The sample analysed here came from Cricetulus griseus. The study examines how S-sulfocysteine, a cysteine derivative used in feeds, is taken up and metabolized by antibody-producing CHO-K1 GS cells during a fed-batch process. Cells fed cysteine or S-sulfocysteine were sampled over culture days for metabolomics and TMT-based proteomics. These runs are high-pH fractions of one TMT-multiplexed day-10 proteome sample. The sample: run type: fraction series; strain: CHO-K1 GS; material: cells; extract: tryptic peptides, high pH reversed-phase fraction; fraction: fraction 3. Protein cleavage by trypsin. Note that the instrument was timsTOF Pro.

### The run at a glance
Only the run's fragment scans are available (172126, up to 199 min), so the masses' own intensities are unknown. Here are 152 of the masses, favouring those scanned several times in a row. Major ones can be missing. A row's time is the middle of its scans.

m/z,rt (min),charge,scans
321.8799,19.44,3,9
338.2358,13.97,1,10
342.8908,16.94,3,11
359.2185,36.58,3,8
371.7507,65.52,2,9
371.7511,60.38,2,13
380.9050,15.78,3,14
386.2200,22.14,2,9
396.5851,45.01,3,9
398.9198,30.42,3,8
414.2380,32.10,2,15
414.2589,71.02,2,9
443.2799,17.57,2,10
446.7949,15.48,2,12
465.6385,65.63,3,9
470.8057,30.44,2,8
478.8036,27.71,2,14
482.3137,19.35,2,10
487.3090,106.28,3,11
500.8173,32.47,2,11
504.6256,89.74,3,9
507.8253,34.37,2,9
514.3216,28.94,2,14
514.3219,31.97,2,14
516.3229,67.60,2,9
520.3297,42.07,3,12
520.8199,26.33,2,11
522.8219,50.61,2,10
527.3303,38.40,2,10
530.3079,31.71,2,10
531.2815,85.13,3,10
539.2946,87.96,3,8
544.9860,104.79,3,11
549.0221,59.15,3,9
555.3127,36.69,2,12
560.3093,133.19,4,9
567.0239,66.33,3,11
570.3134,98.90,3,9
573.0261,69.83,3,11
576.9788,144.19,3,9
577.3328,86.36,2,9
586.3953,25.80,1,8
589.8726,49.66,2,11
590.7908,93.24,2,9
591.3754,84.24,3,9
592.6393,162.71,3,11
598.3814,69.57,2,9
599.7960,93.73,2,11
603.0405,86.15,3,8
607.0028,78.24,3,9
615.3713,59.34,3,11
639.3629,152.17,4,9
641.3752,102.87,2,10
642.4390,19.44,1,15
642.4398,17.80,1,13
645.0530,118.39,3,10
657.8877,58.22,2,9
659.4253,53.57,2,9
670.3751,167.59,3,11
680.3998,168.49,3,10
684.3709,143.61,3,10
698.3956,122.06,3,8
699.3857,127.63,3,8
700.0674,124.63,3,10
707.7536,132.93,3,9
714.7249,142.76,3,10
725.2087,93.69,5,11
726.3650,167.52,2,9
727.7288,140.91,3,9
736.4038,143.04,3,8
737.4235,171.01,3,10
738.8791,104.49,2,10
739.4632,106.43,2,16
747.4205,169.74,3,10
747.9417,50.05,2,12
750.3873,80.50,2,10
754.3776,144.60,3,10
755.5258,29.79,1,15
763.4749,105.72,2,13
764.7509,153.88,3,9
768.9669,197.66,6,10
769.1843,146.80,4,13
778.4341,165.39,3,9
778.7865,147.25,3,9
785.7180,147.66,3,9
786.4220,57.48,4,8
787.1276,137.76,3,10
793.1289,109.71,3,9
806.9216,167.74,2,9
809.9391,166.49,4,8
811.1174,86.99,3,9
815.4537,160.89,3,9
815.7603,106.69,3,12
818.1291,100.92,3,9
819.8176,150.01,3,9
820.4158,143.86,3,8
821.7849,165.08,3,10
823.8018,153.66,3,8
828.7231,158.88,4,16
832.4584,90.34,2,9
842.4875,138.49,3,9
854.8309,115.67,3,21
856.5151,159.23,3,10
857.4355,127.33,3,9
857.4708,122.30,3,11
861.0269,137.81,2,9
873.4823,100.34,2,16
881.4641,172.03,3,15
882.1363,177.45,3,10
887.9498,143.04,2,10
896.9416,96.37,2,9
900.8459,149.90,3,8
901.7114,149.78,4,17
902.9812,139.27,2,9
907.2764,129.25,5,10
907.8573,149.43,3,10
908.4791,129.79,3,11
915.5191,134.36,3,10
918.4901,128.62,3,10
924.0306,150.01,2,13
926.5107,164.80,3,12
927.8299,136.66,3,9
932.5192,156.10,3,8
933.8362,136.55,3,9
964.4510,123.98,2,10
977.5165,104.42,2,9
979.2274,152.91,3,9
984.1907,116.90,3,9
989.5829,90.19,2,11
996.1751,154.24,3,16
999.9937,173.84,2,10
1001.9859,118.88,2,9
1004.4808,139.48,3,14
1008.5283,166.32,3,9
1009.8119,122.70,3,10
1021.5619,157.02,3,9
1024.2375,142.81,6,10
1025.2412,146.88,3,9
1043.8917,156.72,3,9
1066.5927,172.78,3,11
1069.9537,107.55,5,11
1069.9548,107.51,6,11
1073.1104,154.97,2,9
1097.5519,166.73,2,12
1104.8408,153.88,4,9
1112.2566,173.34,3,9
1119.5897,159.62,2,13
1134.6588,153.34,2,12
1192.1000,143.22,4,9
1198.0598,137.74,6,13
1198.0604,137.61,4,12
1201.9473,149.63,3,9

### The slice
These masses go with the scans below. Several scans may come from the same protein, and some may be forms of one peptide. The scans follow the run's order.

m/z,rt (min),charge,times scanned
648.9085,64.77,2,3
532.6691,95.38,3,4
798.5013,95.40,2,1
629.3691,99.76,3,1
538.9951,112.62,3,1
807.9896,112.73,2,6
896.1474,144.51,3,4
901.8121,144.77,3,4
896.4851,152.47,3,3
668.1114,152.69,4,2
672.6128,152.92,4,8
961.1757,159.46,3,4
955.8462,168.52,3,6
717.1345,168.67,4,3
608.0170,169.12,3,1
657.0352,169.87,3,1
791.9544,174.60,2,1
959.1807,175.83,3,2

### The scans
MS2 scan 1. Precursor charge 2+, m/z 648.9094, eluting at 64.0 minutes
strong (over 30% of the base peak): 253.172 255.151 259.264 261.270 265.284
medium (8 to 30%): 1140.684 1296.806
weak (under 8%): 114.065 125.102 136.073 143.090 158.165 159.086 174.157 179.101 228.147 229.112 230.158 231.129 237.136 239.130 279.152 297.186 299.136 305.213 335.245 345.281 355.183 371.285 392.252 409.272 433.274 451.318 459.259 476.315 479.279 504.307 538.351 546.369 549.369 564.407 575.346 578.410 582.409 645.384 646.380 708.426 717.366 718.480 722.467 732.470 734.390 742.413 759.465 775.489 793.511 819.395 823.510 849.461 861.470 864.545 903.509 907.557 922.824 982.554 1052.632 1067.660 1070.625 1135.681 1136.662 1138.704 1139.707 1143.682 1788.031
Matches:
1) [+304.2071]-QAAALSK[+304.2071] - 0.60
2) [+304.2071]-QAAAISK[+304.2071] - 0.10
The I/L forms fit the peaks equally well.
Peak assignments (top candidate): 305.213 [cleaved tag], 433.274 [b1], 451.318 [y1], 476.315 [a2], 504.307 [b2], 538.351 [y2], 575.346 [b3], 646.380 [b4], 722.467 [y4], 759.465 [b5], 775.489 [y5-H2O], 793.511 [y5], 864.545 [y6], 1296.806 [parent]

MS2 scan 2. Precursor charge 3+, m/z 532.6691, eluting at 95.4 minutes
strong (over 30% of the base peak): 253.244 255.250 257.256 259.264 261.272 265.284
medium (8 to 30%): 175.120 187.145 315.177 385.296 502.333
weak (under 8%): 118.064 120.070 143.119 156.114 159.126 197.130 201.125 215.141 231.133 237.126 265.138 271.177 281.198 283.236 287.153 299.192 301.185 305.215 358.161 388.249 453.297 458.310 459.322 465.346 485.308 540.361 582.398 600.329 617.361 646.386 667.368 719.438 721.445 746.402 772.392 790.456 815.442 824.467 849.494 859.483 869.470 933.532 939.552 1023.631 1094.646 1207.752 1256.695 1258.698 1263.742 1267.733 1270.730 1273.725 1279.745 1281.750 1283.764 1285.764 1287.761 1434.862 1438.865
Matches:
1) [+304.2071]-K[+304.2071]LEDLTLR - 0.90
Peak assignments: 175.120 [y1], 271.177 [y2-NH3], 305.215 [cleaved tag], 485.308 [y4-NH3], 502.333 [y4], 600.329 [y5-NH3], 617.361 [y5], 646.386 [b6-NH3^2+], 746.402 [y6], 859.483 [y7], 1207.752 [b5]

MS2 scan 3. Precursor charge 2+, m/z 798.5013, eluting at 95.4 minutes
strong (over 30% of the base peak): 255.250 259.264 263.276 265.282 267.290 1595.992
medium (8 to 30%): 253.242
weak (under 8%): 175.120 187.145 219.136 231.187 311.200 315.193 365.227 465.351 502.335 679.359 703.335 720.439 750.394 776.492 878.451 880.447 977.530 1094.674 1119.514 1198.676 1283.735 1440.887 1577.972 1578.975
Matches:
1) [+304.2071]-K[+304.2071]LEDLTLR - 0.90
Peak assignments: 175.120 [y1], 502.335 [y4], 1094.674 [b4], 1595.992 [parent]

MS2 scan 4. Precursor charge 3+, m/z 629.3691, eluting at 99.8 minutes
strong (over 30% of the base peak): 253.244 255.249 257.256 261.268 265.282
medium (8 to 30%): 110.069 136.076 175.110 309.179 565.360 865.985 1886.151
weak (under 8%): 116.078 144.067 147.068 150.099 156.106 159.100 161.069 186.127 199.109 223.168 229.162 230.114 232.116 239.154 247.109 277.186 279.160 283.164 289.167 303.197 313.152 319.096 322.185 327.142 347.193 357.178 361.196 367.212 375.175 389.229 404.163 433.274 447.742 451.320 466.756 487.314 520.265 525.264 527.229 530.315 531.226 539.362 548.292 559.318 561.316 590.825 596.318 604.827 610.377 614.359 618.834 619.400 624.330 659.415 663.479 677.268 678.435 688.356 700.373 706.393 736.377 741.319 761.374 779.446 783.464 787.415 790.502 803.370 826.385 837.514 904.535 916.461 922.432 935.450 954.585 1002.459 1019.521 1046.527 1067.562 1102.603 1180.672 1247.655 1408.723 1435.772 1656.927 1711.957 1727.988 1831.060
Matches:
1) [+304.2071]-DREVQYLLNK[+304.2071] - 0.50
Peak assignments: 136.076 [immonium Y], 451.320 [y1], 466.756 [b5^2+], 548.292 [b6^2+], 559.318 [b2-NH3], 565.360 [y2], 596.318 [b7-NH3^2+], 604.827 [b7^2+], 678.435 [y3], 688.356 [b3-NH3], 787.415 [b4-NH3], 954.585 [y5], 1435.772 [b9]

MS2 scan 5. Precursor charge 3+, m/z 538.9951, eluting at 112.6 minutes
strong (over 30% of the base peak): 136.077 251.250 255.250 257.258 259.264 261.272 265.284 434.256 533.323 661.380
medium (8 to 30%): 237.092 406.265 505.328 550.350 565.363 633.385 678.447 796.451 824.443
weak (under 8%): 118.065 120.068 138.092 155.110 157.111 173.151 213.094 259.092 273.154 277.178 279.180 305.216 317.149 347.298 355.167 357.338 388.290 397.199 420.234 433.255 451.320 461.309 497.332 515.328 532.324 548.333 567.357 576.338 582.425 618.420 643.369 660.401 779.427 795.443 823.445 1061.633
Matches:
1) [+304.2071]-EVQYLLNK[+304.2071] - 0.99
Peak assignments: 136.077 [immonium Y], 305.216 [cleaved tag], 406.265 [a1], 434.256 [b1], 451.320 [y1], 505.328 [a2], 533.323 [b2], 548.333 [y2-NH3], 565.363 [y2], 633.385 [a3], 643.369 [b3-H2O], 661.380 [b3], 678.447 [y3], 796.451 [a4], 824.443 [b4]

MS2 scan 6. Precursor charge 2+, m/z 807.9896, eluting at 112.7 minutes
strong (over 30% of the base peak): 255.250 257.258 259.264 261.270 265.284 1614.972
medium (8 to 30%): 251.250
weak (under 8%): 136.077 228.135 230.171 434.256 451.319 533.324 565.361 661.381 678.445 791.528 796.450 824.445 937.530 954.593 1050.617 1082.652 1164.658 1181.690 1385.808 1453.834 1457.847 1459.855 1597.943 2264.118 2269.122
Same neutral mass as scan 5, at another charge and at about the same time. The peaks in common include that scan's b1, b2, b3, b4, y1, y2 and y3.
Matches:
1) [+304.2071]-EVQYLLNK[+304.2071] - 0.90
Peak assignments: 136.077 [immonium Y], 434.256 [b1], 451.319 [y1], 533.324 [b2], 565.361 [y2], 661.381 [b3], 678.445 [y3], 791.528 [y4], 796.450 [a4], 824.445 [b4], 937.530 [b5], 954.593 [y5], 1050.617 [b6], 1082.652 [y6], 1164.658 [b7], 1614.972 [parent]

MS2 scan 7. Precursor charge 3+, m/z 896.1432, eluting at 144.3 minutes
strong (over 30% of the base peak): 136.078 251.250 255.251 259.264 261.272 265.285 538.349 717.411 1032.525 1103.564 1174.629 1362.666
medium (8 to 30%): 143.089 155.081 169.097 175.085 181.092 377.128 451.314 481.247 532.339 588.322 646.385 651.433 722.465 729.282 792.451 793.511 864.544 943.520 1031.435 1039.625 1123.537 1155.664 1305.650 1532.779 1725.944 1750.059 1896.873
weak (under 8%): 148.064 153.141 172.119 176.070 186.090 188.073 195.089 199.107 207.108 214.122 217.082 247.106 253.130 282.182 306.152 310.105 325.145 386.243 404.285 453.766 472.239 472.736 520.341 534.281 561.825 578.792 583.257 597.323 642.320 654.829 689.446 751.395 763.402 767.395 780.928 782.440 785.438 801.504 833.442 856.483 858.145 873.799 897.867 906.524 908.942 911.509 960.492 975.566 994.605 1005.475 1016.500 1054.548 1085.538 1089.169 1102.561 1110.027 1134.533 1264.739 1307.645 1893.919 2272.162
Matches: no peptide assigned

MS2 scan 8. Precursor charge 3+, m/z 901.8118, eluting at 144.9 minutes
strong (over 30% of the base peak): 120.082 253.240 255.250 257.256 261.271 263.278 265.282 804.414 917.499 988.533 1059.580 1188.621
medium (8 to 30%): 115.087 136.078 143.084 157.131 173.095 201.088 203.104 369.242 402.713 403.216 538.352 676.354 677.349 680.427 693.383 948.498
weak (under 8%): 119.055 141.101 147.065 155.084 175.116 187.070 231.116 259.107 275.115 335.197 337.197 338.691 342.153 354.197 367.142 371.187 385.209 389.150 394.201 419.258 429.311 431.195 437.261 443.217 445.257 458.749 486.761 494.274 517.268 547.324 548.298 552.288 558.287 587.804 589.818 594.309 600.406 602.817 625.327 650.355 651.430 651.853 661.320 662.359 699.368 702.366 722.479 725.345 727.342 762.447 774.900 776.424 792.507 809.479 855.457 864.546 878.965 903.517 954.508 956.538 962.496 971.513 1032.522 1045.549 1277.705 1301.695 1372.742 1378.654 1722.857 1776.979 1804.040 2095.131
Matches:
1) [+304.2071]-NINADEAAAM[+15.9949]GAVYQAAALSK[+304.2071] - 0.90
Peak assignments: 136.078 [immonium Y], 419.258 [b1], 538.352 [y2], 651.430 [y3], 722.479 [y4], 864.546 [y6], 1032.522 [b7], 1378.654 [b11]

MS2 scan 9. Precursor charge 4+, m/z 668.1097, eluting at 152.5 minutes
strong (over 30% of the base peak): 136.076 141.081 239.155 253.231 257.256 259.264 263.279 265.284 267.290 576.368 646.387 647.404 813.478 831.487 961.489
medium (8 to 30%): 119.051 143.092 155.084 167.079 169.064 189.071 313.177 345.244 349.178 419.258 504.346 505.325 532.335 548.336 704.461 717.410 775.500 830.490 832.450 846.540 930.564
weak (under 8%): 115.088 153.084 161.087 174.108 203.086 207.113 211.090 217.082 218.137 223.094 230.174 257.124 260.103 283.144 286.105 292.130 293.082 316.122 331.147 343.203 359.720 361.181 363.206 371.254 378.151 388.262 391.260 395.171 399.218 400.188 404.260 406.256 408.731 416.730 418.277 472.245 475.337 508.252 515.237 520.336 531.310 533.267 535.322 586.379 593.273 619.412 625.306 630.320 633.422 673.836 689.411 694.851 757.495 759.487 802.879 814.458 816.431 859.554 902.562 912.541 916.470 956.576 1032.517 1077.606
Matches:
1) [+304.2071]-NINADEAAAMGAVYQAAALS[-18.0106]K[+304.2071] - 0.85
Peak assignments: 136.076 [immonium Y], 391.260 [a1], 419.258 [b1], 504.346 [a2], 520.336 [y2], 532.335 [b2], 633.422 [y3], 646.387 [b3], 704.461 [y4], 717.410 [b4], 757.495 [y5-H2O], 775.500 [y5], 832.450 [b5], 846.540 [y6], 956.576 [y7-H2O], 961.489 [b6], 1032.517 [b7]

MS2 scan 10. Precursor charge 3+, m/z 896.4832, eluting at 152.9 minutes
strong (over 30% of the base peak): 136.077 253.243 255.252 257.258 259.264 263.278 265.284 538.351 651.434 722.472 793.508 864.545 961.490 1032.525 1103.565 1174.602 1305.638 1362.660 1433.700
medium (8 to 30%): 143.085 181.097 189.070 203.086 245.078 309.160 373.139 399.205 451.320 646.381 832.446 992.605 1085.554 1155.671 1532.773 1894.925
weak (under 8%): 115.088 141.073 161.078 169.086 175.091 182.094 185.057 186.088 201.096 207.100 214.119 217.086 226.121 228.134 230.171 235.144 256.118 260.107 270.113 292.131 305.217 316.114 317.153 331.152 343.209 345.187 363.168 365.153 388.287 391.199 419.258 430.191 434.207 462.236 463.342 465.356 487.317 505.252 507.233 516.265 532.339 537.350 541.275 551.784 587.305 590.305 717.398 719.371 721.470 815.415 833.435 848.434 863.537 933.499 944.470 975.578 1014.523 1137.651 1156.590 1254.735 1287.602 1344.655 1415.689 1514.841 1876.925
Compared with scan 8, the neutral mass is about 15.99 Da lighter. The peaks in common include scan 8's b1, b7, y2, y3, y4 and y6. Moved by the same mass: that scan's b11 to 1362.660.
Matches:
1) [+304.2071]-NINADEAAAMGAVYQAAALSK[+304.2071] - 0.99
Peak assignments: 136.077 [immonium Y], 175.091 [internal AM-CO], 186.088 [internal NA], 189.070 [internal MG], 203.086 [internal AM], 214.119 [internal AAA], 228.134 [internal IN], 245.078 [internal DE], 260.107 [internal AMG], 292.131 [internal YQ], 316.114 [internal ADE], 363.168 [internal YQA], 391.199 [internal VYQ], 419.258 [b1], 451.320 [y1], 462.236 [internal AVYQ], 532.339 [b2], 538.351 [y2], 646.381 [b3], 651.434 [y3], 719.371 [y19^3+], 722.472 [y4], 793.508 [y5], 815.415 [b5-NH3], 832.446 [b5], 864.545 [y6], 933.499 [a6], 944.470 [b6-NH3], 961.490 [b6], 975.578 [y7-NH3], 992.605 [y7], 1014.523 [b7-H2O], 1032.525 [b7], 1085.554 [b8-H2O], 1103.565 [b8], 1137.651 [y8-H2O], 1155.671 [y8], 1156.590 [b9-H2O], 1174.602 [b9], 1254.735 [y9], 1305.638 [b10], 1344.655 [b11-H2O], 1362.660 [b11], 1415.689 [b12-H2O], 1433.700 [b12], 1532.773 [b13], 1876.925 [b16-H2O], 1894.925 [b16]

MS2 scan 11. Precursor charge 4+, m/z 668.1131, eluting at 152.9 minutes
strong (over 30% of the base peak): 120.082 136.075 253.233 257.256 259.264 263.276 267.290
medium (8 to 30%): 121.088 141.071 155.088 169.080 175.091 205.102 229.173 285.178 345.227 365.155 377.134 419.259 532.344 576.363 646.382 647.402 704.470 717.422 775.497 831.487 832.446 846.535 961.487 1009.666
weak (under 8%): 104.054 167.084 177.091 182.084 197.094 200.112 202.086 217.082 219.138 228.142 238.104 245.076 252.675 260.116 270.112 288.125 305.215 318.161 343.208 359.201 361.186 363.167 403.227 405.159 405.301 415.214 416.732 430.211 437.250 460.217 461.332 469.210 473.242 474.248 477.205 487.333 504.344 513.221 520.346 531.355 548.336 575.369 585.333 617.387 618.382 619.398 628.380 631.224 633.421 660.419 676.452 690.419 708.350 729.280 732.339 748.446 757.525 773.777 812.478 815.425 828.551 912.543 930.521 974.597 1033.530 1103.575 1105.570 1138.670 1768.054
Same precursor as scan 9 and at about the same time. Shared peaks include scan 9's b4, b5, b6, y2, y3, y4, y5 and y6.
Matches:
1) [+304.2071]-NINADEAAAMGAVYQAAALS[-18.0106]K[+304.2071] - 0.90
Peak assignments: 104.054 [immonium M], 136.075 [immonium Y], 305.215 [cleaved tag], 363.167 [internal YQA], 419.259 [b1], 504.344 [a2], 520.346 [y2], 532.344 [b2], 618.382 [a3], 628.380 [b3-H2O], 633.421 [y3], 646.382 [b3], 704.470 [y4], 717.422 [b4], 775.497 [y5], 815.425 [b5-NH3], 832.446 [b5], 846.535 [y6], 961.487 [b6], 974.597 [y7], 1103.575 [b8]

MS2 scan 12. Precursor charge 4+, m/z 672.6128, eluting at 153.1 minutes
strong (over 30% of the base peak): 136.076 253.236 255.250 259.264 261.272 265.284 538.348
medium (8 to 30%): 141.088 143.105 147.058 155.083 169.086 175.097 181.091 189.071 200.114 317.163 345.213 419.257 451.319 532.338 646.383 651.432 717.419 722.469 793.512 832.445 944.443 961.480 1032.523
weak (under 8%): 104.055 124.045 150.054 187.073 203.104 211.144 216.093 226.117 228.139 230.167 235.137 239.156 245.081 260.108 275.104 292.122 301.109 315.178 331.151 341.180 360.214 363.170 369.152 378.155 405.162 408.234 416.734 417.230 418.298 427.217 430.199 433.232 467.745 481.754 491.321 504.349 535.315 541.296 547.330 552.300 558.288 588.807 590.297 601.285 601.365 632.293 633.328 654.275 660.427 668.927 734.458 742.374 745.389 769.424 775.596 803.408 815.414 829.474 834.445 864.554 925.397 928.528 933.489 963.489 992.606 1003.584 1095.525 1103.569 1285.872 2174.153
The same neutral mass as scan 10, at another charge and at about the same time. The peaks in common include that scan's b8, y1, y2, y3, y4, y5, y6 and y7.
Matches:
1) [+304.2071]-NINADEAAAMGAVYQAAALSK[+304.2071] - 0.99
Peak assignments: 104.055 [immonium M], 136.076 [immonium Y], 260.108 [internal AMG], 419.257 [b1], 451.319 [y1], 504.349 [a2], 532.338 [b2], 538.348 [y2], 646.383 [b3], 651.432 [y3], 717.419 [b4], 722.469 [y4], 793.512 [y5], 815.414 [b5-NH3], 832.445 [b5], 864.554 [y6], 933.489 [a6], 961.480 [b6], 992.606 [y7], 1032.523 [b7], 1103.569 [b8]

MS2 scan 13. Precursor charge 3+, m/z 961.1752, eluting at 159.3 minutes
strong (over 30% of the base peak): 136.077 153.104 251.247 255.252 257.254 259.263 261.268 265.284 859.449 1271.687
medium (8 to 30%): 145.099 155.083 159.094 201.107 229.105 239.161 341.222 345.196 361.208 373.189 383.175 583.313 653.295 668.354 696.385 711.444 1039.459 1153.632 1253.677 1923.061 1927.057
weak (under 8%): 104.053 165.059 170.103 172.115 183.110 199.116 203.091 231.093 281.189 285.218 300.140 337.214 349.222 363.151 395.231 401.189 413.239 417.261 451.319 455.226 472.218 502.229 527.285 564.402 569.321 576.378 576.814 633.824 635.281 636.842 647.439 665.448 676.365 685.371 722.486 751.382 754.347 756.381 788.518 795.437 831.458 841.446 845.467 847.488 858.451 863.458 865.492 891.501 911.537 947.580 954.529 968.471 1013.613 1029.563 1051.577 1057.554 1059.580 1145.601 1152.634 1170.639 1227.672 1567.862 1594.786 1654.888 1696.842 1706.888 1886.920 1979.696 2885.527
Matches:
1) [+304.2071]-LSATSTWLEDEGFGATTVM[+15.9949]LK[+304.2071] - 0.90
Peak assignments: 104.053 [immonium M], 159.094 [immonium W], 451.319 [y1], 564.402 [y2], 576.378 [b3], 647.439 [y3-CH4SO], 711.444 [y3], 847.488 [b6-H2O], 859.449 [y13^2+], 865.492 [b6], 1051.577 [b7], 1594.786 [b12]

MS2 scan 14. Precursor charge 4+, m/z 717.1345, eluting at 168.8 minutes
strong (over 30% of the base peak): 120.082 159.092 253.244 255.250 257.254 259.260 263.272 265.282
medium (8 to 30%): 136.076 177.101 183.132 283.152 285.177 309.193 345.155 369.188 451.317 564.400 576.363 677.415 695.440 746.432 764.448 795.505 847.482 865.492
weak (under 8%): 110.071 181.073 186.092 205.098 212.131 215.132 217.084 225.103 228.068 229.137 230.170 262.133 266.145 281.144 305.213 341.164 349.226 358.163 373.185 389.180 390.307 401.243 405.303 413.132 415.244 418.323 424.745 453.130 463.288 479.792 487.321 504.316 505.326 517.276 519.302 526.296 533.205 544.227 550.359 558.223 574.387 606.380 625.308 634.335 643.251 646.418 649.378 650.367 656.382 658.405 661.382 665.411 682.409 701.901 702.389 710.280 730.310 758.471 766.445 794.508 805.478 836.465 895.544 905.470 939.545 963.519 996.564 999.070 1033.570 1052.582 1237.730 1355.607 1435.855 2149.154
Relative to scan 13, the neutral mass is about 15.99 Da lighter. Shared peaks include scan 13's b6, y1 and y2. Moved by the same mass: that scan's y3 to 695.440.
Matches:
1) [+304.2071]-LSATSTWLEDEGFGATTVMLK[+304.2071] - 0.99
Peak assignments: 120.082 [immonium F], 159.092 [immonium W], 305.213 [cleaved tag], 390.307 [a1], 451.317 [y1], 487.321 [b2-H2O], 505.326 [b2], 564.400 [y2], 576.363 [b3], 677.415 [b4], 695.440 [y3], 746.432 [b5-H2O], 764.448 [b5], 794.508 [y4], 847.482 [b6-H2O], 865.492 [b6], 895.544 [y5], 1033.570 [b7-H2O]

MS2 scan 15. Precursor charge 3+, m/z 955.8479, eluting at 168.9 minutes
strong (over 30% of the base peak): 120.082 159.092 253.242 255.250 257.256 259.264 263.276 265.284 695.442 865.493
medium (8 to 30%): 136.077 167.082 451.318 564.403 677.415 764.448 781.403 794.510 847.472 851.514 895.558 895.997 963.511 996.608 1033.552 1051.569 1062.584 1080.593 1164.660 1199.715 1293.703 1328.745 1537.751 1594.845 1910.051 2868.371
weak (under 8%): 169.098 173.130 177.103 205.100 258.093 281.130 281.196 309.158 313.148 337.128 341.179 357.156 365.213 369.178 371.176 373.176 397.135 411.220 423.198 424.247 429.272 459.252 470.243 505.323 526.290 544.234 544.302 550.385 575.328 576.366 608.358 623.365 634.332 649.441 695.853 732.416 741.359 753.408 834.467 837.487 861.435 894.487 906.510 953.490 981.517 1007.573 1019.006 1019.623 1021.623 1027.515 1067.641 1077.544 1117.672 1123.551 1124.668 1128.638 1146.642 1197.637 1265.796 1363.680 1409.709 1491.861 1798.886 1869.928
Same neutral mass as scan 14, at another charge and at about the same time. Recurring here: that scan's b4, b5, b6, y1, y2, y3, y4 and y5.
Matches:
1) [+304.2071]-LSATSTWLEDEGFGATTVMLK[+304.2071] - 0.99
Peak assignments: 120.082 [immonium F], 159.092 [immonium W], 451.318 [y1], 505.323 [b2], 564.403 [y2], 576.366 [b3], 677.415 [b4], 695.442 [y3], 764.448 [b5], 794.510 [y4], 847.472 [b6-H2O], 865.493 [b6], 895.558 [y5], 996.608 [y6], 1033.552 [b7-H2O], 1051.569 [b7], 1067.641 [y7], 1124.668 [y8], 1146.642 [b8-H2O], 1164.660 [b8], 1293.703 [b9], 1328.745 [y10], 1537.751 [b11], 1798.886 [b14], 1869.928 [b15]

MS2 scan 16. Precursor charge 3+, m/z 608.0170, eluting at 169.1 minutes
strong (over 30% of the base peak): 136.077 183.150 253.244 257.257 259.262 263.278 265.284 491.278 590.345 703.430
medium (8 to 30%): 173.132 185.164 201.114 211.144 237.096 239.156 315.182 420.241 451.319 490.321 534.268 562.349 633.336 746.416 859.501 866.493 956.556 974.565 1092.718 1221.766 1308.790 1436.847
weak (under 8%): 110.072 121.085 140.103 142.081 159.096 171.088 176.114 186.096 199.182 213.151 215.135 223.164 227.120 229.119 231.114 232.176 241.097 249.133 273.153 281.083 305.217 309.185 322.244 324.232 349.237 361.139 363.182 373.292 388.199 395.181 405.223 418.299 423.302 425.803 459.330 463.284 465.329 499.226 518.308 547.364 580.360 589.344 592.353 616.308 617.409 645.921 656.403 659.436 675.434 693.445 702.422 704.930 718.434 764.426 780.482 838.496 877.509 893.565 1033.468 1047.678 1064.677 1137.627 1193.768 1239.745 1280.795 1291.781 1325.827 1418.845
Matches: not identified

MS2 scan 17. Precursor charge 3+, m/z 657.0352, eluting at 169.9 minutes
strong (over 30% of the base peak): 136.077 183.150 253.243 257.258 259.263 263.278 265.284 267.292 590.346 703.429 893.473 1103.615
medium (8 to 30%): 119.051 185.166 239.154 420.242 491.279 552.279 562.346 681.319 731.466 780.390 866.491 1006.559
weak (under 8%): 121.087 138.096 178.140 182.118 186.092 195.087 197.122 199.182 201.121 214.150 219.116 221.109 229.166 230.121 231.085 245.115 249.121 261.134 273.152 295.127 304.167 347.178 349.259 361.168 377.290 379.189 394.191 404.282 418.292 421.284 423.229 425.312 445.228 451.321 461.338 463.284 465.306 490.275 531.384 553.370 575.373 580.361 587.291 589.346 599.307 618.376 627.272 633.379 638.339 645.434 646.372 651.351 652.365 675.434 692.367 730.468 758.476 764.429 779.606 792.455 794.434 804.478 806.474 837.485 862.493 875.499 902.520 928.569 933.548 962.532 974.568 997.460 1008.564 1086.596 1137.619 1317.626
Matches:
1) [+304.2071]-DAVIYPILVEFTRE - 0.99
Peak assignments: 136.077 [immonium Y], 304.167 [y2], 420.242 [b1], 463.284 [a2], 491.279 [b2], 552.279 [y4], 562.346 [a3], 590.346 [b3], 675.434 [a4], 681.319 [y5], 703.429 [b4], 780.390 [y6], 866.491 [b5], 893.473 [y7], 902.520 [b13-H2O^2+], 1006.559 [y8], 1086.596 [y9-NH3], 1103.615 [y9]

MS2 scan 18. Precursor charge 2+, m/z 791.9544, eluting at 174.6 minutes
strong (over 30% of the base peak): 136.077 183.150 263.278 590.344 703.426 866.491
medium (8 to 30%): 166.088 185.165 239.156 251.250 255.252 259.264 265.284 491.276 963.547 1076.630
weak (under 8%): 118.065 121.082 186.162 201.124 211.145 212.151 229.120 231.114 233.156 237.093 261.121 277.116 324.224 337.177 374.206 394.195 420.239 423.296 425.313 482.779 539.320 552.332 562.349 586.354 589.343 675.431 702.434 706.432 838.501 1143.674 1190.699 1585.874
Relative to scan 17, this peptide measures about 386.19 Da lighter. Shared peaks include that scan's b1, b2, b3, b4 and b5. Shifted by that mass: that scan's y4 to 166.088 (y1 here), y6 to 394.195 (y3 here).
Matches:
1) [+304.2071]-DAVIYPILVEF - 0.99
Peak assignments: 136.077 [immonium Y], 166.088 [y1], 183.150 [internal PI-CO], 211.145 [internal PI], 212.151 [internal PI isotope], 261.121 [internal YP], 277.116 [y2-H2O], 324.224 [internal PIL], 374.206 [internal IYP], 394.195 [y3], 420.239 [b1], 423.296 [internal PILV], 491.276 [b2], 562.349 [a3], 590.344 [b3], 675.431 [a4], 703.426 [b4], 838.501 [a5], 866.491 [b5], 963.547 [b6], 1076.630 [b7]

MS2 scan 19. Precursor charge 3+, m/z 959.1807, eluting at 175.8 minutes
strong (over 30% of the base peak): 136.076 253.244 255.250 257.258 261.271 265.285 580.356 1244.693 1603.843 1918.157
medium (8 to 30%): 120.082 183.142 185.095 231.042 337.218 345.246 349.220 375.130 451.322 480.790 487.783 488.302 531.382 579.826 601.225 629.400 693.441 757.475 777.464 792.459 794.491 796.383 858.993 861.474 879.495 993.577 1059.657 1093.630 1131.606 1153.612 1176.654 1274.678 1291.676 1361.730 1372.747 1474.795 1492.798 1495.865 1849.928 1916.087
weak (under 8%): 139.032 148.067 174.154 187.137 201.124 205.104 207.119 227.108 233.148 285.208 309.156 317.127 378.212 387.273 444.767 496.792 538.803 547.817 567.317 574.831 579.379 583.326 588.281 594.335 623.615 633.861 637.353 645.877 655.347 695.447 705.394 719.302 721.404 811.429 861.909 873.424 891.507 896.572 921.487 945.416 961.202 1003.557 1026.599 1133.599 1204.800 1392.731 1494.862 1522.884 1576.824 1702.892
Matches:
1) [+304.2071]-LIPEMDQIFTEVEMTTLEK[+304.2071] - 0.99
Peak assignments: 120.082 [immonium F], 375.130 [internal MDQ], 451.322 [y1], 531.382 [b2], 580.356 [y2], 601.225 [internal PEMDQ], 693.441 [y3], 757.475 [b4], 777.464 [y4-NH3], 794.491 [y4], 1003.557 [b6], 1026.599 [y6], 1131.606 [b7], 1244.693 [b8], 1474.795 [b10-H2O], 1492.798 [b10], 1603.843 [b11-H2O], 1702.892 [b12-H2O], 1849.928 [b13]

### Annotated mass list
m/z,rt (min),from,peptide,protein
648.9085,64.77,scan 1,[+304.2071]-QAAALSK[+304.2071] (uncertain),"HYOU1, if the peptide is right"
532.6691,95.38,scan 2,[+304.2071]-K[+304.2071]LEDLTLR,HYOU1
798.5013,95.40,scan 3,[+304.2071]-K[+304.2071]LEDLTLR,HYOU1
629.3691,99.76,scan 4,[+304.2071]-DREVQYLLNK[+304.2071] (uncertain),"HYOU1, if the peptide is right"
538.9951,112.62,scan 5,[+304.2071]-EVQYLLNK[+304.2071],HYOU1
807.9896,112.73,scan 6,[+304.2071]-EVQYLLNK[+304.2071],HYOU1
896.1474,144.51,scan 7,unknown,-
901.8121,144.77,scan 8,[+304.2071]-NINADEAAAM[+15.9949]GAVYQAAALSK[+304.2071],HYOU1
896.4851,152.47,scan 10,[+304.2071]-NINADEAAAMGAVYQAAALSK[+304.2071],HYOU1
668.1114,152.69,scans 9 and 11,[+304.2071]-NINADEAAAMGAVYQAAALS[-18.0106]K[+304.2071],HYOU1
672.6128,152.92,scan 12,[+304.2071]-NINADEAAAMGAVYQAAALSK[+304.2071],HYOU1
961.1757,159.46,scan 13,[+304.2071]-LSATSTWLEDEGFGATTVM[+15.9949]LK[+304.2071],HYOU1
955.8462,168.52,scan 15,[+304.2071]-LSATSTWLEDEGFGATTVMLK[+304.2071],HYOU1
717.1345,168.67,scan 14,[+304.2071]-LSATSTWLEDEGFGATTVMLK[+304.2071],HYOU1
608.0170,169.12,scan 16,unknown,-
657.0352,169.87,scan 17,[+304.2071]-DAVIYPILVEFTRE,HYOU1
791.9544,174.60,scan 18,[+304.2071]-DAVIYPILVEF,HYOU1
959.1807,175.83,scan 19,[+304.2071]-LIPEMDQIFTEVEMTTLEK[+304.2071],HYOU1

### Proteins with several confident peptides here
- Scans 2, 3, 5, 6, 8, 9, 10, 11, 12, 13, 14, 15, 17, 18 and 19: 7 peptides of Hypoxia up-regulated protein 1 (HYOU1, Q60432). These scans cover residues 408-428, 439-452, 722-729, 775-795, 841-859 and 901-908 of its 999 residues. Scans 1 and 4 may belong here too.